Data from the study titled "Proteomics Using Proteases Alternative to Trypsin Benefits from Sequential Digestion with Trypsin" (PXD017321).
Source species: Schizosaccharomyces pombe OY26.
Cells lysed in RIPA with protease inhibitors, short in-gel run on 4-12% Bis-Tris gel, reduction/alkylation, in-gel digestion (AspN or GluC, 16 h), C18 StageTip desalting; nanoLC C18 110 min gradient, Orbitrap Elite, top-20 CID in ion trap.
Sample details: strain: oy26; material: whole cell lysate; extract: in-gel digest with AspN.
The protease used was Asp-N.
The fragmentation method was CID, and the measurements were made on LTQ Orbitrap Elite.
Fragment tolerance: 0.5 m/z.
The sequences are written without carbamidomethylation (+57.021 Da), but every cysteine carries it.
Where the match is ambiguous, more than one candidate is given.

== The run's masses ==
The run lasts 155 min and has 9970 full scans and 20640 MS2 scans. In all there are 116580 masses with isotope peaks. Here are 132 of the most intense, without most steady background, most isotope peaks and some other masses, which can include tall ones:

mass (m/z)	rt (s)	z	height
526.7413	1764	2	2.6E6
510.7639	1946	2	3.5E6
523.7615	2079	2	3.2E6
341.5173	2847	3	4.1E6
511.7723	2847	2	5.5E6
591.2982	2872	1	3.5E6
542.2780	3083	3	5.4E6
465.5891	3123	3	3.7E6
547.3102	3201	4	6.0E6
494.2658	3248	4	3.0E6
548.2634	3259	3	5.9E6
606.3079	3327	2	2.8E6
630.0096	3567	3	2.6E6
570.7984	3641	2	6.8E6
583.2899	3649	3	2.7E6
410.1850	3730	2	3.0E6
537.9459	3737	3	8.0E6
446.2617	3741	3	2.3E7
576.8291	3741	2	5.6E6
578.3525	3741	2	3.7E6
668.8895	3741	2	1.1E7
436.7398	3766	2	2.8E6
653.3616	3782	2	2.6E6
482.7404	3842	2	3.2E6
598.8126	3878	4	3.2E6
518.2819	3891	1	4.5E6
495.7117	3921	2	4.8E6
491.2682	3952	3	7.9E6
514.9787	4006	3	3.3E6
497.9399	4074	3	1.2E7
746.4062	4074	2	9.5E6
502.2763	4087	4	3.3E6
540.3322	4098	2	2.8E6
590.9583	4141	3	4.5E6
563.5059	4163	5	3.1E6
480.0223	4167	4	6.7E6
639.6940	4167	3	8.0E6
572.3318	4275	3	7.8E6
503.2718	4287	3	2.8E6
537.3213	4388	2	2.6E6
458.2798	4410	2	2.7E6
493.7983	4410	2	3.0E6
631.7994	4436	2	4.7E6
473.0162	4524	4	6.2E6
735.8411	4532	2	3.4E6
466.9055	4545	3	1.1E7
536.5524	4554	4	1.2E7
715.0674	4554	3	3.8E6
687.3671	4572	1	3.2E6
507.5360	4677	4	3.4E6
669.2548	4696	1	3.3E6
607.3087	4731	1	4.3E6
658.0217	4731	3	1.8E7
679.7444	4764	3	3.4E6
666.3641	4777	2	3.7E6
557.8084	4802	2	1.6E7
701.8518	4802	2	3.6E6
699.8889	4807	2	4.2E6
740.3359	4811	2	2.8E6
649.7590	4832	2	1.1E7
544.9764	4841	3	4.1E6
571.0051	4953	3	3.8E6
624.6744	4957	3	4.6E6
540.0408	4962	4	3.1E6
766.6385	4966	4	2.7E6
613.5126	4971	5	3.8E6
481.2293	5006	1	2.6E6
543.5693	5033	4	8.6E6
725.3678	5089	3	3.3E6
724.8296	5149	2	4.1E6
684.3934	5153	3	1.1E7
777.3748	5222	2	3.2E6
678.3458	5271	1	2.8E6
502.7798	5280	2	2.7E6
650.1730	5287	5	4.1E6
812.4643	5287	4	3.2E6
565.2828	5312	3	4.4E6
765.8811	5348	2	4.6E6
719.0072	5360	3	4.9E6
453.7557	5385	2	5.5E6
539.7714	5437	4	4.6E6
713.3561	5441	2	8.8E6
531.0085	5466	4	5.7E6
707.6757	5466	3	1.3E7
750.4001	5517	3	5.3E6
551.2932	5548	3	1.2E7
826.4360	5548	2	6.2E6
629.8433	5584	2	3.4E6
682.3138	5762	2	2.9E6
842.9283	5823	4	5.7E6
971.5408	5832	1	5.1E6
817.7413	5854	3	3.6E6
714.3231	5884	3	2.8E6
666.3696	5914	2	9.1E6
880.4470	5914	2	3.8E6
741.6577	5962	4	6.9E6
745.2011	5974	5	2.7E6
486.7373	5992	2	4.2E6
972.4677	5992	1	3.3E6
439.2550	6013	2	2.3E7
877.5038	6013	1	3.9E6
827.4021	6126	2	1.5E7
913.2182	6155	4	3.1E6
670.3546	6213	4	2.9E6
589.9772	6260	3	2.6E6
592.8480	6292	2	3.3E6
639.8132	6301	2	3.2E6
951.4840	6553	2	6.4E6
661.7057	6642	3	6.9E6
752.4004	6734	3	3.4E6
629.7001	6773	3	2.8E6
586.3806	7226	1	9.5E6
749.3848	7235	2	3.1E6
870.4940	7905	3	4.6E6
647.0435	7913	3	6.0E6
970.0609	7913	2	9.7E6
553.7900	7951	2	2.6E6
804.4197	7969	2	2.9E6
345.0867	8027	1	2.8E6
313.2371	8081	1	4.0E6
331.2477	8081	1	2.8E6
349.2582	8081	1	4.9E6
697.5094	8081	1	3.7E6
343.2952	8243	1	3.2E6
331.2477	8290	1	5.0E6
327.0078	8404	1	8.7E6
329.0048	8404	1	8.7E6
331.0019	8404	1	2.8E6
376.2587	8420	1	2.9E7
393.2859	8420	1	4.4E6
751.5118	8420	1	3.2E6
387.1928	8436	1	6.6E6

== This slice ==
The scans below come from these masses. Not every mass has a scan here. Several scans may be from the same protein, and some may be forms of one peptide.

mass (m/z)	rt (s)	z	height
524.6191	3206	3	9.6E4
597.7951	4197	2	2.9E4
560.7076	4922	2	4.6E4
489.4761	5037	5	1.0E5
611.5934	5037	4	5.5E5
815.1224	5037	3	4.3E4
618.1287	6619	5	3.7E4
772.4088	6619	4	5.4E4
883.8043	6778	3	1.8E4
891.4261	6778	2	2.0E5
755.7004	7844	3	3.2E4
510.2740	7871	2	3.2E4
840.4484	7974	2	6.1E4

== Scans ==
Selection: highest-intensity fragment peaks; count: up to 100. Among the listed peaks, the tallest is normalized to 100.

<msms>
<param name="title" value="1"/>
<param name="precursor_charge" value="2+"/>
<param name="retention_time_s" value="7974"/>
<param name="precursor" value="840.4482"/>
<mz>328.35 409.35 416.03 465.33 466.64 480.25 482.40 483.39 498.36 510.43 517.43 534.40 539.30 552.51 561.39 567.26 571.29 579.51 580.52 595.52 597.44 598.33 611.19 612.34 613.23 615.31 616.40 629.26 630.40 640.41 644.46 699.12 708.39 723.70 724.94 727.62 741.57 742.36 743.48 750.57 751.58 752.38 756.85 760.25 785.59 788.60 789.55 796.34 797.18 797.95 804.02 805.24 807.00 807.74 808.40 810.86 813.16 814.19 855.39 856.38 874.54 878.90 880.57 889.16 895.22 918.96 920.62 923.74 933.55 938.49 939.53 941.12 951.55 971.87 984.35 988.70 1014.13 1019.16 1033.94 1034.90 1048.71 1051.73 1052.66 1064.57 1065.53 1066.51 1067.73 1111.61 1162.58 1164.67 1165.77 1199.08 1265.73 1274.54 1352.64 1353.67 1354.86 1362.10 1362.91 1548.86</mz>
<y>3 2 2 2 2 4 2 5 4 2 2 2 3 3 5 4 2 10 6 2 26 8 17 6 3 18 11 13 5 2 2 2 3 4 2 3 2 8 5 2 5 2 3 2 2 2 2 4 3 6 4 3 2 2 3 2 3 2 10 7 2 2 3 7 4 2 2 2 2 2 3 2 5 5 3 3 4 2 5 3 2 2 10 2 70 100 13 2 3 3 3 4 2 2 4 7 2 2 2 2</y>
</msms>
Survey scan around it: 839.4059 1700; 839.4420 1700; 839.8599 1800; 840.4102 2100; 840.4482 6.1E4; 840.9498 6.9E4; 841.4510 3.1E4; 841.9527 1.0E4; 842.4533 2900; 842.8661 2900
Peaks accounted for:
498.36  b5-H2O
597.44  b6-H2O
598.33  b6-H2O+i
611.19  y5-H2O
612.34  y5-H2O+i
615.31  b6
629.26  y5
630.40  y5+i
742.36  y6
855.39  y7
856.38  y7+i
920.62  b9-H2O
938.49  b9
951.55  y8-NH3
1051.73  b10
1065.53  y9
1164.67  y10
1165.77  y10+i
1352.64  y12
Sequence: DLVSTVPILLFYGEN
Probability: 0.99

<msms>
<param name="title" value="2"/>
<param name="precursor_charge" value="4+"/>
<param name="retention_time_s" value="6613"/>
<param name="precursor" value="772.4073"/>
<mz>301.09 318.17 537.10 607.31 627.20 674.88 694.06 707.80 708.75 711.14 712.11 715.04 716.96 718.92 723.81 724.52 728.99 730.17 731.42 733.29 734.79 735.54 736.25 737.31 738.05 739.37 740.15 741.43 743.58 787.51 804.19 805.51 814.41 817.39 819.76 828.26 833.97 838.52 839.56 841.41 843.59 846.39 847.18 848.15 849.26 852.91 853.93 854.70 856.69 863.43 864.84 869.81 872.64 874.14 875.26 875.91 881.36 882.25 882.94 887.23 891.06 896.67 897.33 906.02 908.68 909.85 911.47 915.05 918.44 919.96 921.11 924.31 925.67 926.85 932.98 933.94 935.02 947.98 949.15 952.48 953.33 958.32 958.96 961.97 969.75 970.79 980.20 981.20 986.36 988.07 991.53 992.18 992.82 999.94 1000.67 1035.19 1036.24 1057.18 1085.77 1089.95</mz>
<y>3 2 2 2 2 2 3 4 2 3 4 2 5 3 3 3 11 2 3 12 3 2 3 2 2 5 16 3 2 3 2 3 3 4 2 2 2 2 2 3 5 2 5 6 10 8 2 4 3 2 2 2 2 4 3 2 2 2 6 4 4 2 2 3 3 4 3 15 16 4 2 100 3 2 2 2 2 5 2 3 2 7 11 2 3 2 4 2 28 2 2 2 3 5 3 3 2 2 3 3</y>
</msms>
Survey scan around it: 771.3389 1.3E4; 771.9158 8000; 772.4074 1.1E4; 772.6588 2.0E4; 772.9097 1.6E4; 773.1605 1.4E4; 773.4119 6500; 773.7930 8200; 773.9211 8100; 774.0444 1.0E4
Peaks accounted for:
318.17  y2
849.26  b23(3+)
918.44  y16(2+)
924.31  b25(3+)
Sequence: DVDAQKFITAYAAFLKRSGKMTTPQWI
Probability: 0.99

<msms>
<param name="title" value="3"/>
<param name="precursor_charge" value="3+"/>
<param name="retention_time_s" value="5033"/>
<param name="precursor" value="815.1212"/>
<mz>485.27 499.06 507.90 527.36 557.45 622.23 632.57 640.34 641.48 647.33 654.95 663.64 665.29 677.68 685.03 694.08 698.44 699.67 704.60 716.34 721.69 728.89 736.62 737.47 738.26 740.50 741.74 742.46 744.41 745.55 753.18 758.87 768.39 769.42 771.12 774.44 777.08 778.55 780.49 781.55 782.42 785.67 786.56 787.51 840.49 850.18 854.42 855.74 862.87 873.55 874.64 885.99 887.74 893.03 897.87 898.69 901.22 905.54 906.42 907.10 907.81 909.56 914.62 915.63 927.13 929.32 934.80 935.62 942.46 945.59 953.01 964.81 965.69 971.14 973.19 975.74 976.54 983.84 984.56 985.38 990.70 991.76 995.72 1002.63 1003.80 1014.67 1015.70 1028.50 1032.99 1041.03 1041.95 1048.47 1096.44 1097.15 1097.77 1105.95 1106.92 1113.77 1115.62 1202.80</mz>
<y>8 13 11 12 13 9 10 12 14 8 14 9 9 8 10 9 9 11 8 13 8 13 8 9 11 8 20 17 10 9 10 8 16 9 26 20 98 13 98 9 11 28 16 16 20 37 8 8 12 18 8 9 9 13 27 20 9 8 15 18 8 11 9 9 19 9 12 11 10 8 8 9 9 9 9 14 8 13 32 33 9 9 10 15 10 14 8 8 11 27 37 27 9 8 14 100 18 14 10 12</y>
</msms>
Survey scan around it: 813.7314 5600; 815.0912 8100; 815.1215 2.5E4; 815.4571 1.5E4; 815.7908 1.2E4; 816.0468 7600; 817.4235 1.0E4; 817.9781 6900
Peaks accounted for:
485.27  b6-H2O
557.45  b11(2+) or y5-H2O
632.57  y6
721.69  b14(2+)
777.08  y22(3+) or b15-H2O(2+)
780.49  b22(3+)
787.51  b8
850.18  b16(2+)
873.55  y8
874.64  y8+i
915.63  b9
971.14  y17(2+)
984.56  b19(2+)
1002.63  y9
1003.80  y9+i
1014.67  b10
1015.70  b10+i
1105.95  b21(2+)
1113.77  b11
1115.62  y10
1202.80  y11
Sequence: DGSGSVQRKVVQSLEKIGVLEKS
Probability: 0.99

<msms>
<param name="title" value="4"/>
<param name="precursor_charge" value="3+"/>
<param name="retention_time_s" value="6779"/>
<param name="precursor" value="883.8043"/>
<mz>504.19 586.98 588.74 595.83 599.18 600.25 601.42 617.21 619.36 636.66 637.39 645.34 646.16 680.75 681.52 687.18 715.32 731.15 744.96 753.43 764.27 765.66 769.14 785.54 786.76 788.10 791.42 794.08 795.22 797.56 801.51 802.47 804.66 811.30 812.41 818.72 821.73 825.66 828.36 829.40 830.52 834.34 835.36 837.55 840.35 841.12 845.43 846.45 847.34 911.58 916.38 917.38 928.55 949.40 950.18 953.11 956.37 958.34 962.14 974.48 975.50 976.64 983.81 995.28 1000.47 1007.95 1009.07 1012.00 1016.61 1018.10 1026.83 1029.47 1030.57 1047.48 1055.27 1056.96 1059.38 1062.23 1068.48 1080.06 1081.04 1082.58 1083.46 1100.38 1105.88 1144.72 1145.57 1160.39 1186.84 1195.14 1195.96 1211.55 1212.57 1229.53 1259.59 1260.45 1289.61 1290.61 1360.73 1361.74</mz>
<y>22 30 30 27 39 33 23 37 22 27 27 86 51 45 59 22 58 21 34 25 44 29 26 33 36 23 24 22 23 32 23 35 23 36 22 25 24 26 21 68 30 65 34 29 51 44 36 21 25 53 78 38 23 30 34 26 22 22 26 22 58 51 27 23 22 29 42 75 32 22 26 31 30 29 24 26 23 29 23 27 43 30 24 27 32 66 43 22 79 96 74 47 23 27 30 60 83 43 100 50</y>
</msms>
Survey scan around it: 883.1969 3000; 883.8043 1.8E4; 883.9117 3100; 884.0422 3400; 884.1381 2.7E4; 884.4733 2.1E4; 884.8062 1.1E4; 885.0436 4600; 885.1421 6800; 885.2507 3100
Peaks accounted for:
595.83  b10(2+)
619.36  y5
645.34  b11(2+)
680.75  y12(2+)
715.32  b6
829.40  y7
830.52  y7+i
840.35  y22(3+) or b22(3+)
916.38  y8
917.38  y8+i
975.50  b8
1029.47  y9
1068.48  y19(2+)
1080.06  b19(2+)
1144.72  b20(2+)
1195.14  b21(2+)
1259.59  b22(2+) or y22(2+)
1289.61  b11
1290.61  b11+i
1360.73  y12
1361.74  y12+i
Sequence: MRLNAEFLSQVPSFISPLKETEL
Probability: 0.99

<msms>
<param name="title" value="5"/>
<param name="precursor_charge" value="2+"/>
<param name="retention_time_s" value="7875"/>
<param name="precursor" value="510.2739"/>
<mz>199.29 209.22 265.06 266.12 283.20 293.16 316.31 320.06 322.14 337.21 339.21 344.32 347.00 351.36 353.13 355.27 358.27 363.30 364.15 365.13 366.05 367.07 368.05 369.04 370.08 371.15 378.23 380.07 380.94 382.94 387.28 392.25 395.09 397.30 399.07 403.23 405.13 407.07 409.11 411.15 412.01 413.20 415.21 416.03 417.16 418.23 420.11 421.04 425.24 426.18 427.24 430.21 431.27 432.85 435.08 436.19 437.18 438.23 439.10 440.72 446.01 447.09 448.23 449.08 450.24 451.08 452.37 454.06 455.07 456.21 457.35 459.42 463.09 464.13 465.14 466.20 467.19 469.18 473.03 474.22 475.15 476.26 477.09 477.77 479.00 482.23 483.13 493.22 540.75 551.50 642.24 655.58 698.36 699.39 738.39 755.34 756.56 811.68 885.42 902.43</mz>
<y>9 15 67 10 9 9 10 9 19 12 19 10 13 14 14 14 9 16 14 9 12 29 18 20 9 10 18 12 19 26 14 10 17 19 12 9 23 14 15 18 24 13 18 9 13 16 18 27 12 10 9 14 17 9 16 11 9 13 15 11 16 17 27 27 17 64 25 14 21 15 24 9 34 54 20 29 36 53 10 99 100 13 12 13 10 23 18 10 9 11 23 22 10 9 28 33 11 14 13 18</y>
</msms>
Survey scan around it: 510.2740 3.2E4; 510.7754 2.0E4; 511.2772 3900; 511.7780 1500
Peaks accounted for:
265.06  y2
378.23  y3
415.21  b4
642.24  b6
755.34  b7
902.43  b8
Sequence: DELGNLLFV
Probability: 0.80

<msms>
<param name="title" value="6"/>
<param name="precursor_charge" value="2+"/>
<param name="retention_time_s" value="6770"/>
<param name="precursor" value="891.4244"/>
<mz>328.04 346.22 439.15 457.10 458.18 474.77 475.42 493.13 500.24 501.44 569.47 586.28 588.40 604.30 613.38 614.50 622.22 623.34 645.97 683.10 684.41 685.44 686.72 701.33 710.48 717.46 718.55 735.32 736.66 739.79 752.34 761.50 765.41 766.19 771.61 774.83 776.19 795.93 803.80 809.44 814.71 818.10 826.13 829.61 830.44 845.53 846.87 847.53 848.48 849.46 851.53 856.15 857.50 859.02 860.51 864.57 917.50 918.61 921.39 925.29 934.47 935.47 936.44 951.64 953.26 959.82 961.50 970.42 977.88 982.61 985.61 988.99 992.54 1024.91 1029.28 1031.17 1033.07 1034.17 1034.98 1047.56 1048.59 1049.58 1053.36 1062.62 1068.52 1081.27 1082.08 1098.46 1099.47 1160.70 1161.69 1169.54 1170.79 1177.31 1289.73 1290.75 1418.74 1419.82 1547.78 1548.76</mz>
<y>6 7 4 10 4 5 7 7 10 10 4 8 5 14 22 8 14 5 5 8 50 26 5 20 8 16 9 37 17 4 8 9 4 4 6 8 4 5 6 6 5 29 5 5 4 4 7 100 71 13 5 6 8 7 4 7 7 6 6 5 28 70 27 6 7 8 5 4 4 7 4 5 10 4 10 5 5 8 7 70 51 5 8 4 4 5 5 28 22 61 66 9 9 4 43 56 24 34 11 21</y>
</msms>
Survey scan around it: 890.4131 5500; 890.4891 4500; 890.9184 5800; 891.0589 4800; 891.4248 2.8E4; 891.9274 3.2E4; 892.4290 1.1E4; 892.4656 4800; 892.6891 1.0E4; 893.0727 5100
Peaks accounted for:
346.22  y3-H2O
493.13  y4
500.24  b4
604.30  y5-H2O
613.38  b5
614.50  b5+i
622.22  y5
623.34  y5+i
684.41  b6
685.44  b6+i
735.32  y6
818.10  b14(2+)
847.53  b7
934.47  b8
935.47  y8
936.44  y8+i
1047.56  b9
1048.59  b9+i
1098.46  y9
1099.47  y9+i
1160.70  b10
1169.54  y10
1289.73  b11
1418.74  b12
1547.78  b13
Sequence: DLDRIAYSLLEEESE
Probability: 0.99

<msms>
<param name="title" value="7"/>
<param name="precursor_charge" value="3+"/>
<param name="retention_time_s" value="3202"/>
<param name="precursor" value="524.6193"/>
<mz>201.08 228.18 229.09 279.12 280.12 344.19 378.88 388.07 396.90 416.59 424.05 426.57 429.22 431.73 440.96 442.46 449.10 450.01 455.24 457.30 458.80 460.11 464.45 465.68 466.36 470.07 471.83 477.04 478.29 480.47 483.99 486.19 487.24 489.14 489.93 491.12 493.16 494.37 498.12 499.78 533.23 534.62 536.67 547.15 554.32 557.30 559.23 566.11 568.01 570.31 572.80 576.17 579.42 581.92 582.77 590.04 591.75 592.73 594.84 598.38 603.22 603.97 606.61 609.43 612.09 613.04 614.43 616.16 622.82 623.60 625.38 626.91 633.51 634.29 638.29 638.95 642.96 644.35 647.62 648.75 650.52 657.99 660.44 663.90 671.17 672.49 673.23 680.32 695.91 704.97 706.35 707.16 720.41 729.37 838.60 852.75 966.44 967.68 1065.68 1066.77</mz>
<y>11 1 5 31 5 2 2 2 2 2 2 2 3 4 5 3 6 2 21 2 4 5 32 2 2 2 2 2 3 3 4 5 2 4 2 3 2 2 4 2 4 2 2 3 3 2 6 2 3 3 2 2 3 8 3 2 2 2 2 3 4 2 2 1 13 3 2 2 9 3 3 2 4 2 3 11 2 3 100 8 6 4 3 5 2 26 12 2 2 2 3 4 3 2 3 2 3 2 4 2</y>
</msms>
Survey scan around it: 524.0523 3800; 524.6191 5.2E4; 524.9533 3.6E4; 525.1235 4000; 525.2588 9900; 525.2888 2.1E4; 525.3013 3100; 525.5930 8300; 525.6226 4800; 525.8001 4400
Peaks accounted for:
201.08  a2
229.09  b2
279.12  y2
429.22  y7(2+)
464.45  b13(3+)
612.09  b11(2+)
614.43  b6
622.82  y11(2+)
647.62  b12(2+)
672.49  y12(2+)
720.41  y6
Sequence: DIVKTGTHKELAPY
Probability: 0.99

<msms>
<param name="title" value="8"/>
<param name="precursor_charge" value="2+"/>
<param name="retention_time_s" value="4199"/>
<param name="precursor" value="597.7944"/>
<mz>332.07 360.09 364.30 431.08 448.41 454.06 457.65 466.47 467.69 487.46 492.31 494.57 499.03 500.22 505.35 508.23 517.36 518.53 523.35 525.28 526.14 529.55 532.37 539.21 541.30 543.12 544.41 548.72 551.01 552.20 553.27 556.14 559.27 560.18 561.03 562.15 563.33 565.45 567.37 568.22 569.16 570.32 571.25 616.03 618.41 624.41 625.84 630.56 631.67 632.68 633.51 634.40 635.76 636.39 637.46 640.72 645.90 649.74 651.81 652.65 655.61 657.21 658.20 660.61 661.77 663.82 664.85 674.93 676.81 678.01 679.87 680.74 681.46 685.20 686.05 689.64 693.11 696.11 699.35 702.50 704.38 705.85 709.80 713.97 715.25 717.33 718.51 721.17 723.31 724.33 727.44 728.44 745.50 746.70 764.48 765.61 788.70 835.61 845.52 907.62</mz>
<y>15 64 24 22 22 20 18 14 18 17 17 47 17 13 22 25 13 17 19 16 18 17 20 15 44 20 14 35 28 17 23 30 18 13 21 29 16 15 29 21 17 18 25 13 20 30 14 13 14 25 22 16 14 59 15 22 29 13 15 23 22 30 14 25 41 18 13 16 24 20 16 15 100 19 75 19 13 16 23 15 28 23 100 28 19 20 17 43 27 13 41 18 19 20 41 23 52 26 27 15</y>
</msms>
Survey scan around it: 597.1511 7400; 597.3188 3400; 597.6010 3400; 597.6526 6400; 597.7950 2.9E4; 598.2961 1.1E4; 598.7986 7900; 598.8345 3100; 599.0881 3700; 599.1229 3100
Peaks accounted for: nothing assigned
Sequence: unassigned

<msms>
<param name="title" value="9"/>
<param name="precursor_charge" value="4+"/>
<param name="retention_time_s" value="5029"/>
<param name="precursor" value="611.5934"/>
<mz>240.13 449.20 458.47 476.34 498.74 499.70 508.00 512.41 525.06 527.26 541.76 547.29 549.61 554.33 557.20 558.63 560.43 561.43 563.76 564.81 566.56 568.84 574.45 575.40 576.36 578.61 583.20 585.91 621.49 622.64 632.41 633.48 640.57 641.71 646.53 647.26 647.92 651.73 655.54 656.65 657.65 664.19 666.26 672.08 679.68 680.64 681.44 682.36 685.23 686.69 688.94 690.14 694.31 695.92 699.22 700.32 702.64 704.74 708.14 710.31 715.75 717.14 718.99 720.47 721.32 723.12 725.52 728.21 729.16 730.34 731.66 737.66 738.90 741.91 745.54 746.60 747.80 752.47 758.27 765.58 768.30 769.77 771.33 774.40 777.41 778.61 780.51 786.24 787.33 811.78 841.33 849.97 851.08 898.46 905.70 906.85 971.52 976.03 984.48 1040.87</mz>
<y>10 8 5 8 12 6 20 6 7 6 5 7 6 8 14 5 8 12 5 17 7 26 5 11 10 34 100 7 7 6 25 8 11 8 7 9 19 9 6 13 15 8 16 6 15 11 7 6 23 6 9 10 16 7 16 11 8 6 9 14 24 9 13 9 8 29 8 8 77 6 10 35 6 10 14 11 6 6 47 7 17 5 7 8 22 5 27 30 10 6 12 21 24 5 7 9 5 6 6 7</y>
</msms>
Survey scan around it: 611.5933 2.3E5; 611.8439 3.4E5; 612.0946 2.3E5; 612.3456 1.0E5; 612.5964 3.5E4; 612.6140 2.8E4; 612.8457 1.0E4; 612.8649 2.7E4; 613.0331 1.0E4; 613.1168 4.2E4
Peaks accounted for:
476.34  y4
508.00  b10(2+)
557.20  b11(2+) or y5-H2O
575.40  y5
621.49  b12(2+)
632.41  y6
633.48  y6+i
647.92  y17(3+)
666.26  y12(2+)
715.75  y13(2+)
729.16  y20(3+)
737.66  b21(3+)
745.54  y7
758.27  y21(3+)
786.24  b15(2+)
849.97  b16(2+)
906.85  b17(2+) or y16(2+)
Sequence: DGSGSVQRKVVQSLEKIGVLEKS
Probability: 0.99

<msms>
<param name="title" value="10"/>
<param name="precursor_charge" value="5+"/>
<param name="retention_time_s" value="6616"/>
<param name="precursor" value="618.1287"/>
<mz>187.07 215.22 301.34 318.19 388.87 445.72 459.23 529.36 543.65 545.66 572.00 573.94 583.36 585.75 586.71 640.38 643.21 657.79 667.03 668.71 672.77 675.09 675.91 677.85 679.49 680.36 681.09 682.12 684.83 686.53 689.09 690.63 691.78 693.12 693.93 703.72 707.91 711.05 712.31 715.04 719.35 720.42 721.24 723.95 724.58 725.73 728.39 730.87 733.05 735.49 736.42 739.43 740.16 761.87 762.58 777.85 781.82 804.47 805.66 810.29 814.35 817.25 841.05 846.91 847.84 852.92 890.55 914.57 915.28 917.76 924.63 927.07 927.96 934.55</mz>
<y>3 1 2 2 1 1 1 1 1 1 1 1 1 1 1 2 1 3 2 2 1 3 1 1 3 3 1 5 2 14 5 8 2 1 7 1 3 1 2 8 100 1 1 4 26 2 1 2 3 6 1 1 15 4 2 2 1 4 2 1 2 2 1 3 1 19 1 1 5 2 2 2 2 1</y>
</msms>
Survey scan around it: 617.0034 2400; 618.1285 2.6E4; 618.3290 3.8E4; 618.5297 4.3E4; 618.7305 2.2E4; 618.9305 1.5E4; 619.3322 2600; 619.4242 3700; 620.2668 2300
Peaks accounted for:
187.07  a2
690.63  y18(3+)
804.47  b7
805.66  b7+i
846.91  y14(2+)
Sequence: DVDAQKFITAYAAFLKRSGKMTTPQWI
Probability: 0.90

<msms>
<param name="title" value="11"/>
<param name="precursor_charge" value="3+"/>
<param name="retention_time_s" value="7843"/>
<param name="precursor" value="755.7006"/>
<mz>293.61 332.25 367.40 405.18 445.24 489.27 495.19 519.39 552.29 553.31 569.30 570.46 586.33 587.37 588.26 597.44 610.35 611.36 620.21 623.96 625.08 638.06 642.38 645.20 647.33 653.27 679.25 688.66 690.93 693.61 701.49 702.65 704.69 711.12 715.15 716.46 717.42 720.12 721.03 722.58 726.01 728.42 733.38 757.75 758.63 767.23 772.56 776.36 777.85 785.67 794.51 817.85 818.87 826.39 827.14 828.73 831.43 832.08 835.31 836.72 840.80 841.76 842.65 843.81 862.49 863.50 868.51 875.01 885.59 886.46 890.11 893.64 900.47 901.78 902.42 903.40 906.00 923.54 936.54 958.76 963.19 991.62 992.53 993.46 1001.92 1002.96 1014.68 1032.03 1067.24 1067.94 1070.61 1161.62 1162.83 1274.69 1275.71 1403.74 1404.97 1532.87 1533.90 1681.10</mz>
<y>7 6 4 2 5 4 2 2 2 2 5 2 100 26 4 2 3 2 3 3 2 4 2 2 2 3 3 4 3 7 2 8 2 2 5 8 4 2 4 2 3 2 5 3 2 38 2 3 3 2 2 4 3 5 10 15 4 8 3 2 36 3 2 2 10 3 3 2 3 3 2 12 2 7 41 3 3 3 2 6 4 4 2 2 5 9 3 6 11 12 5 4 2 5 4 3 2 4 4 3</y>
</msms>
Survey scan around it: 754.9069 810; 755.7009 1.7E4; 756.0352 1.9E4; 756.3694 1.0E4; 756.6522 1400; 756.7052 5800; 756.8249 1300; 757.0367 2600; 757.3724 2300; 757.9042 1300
Peaks accounted for:
445.24  b4-H2O
489.27  y4
586.33  y5
587.37  y5+i
610.35  b5
702.65  b11(2+)
716.46  y6-NH3
717.42  y6-NH3+i
733.38  y6
767.23  b12(2+)
828.73  y13(2+)
840.80  b13(2+)
862.49  y7
863.50  y7+i
886.46  b7
902.42  y14(2+)
958.76  y15(2+)
991.62  y8
992.53  y8+i
1014.68  b8
1067.24  b17(2+)
1161.62  b9
1274.69  b10
1275.71  b10+i
1403.74  b11
1532.87  b12
1533.90  b12+i
Sequence: DFSIFFEKFLEEFPERAN
Probability: 0.99

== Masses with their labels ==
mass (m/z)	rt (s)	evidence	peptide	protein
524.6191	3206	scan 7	DIVKTGTHKELAPY	rps1901 (or a close relative)
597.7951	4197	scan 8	unknown	-
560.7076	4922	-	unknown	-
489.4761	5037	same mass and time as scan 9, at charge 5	DGSGSVQRKVVQSLEKIGVLEKS	rps1901 (or a close relative)
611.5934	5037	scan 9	DGSGSVQRKVVQSLEKIGVLEKS	rps1901 (or a close relative)
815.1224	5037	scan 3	DGSGSVQRKVVQSLEKIGVLEKS	rps1901 (or a close relative)
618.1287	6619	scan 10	DVDAQKFITAYAAFLKRSGKMTTPQWI	rps1901
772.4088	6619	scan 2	DVDAQKFITAYAAFLKRSGKMTTPQWI	rps1901
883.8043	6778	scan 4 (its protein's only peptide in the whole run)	MRLNAEFLSQVPSFISPLKETEL	lea1 (rests on one peptide)
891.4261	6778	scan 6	DLDRIAYSLLEEESE	rps1901
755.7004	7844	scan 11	DFSIFFEKFLEEFPERAN	kex1
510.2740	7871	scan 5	DELGNLLFV (uncertain)	kex1, if the peptide is right
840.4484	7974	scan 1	DLVSTVPILLFYGEN	kex1

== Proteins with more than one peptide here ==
- Scans 1 and 11: 2 peptides of Pheromone-processing carboxypeptidase kex1 (kex1, O60123). These scans cover residues 149-166 and 352-366 of its 510 residues. Scan 5 may belong here too.
- Scans 2, 3, 6, 7, 9 and 10: 4 peptides of Small ribosomal subunit protein eS19A (rps1901, P58234). These scans cover residues 8-48, 94-116 and 130-144 of its 144 residues. 2 of the peptides could also come from a close relative.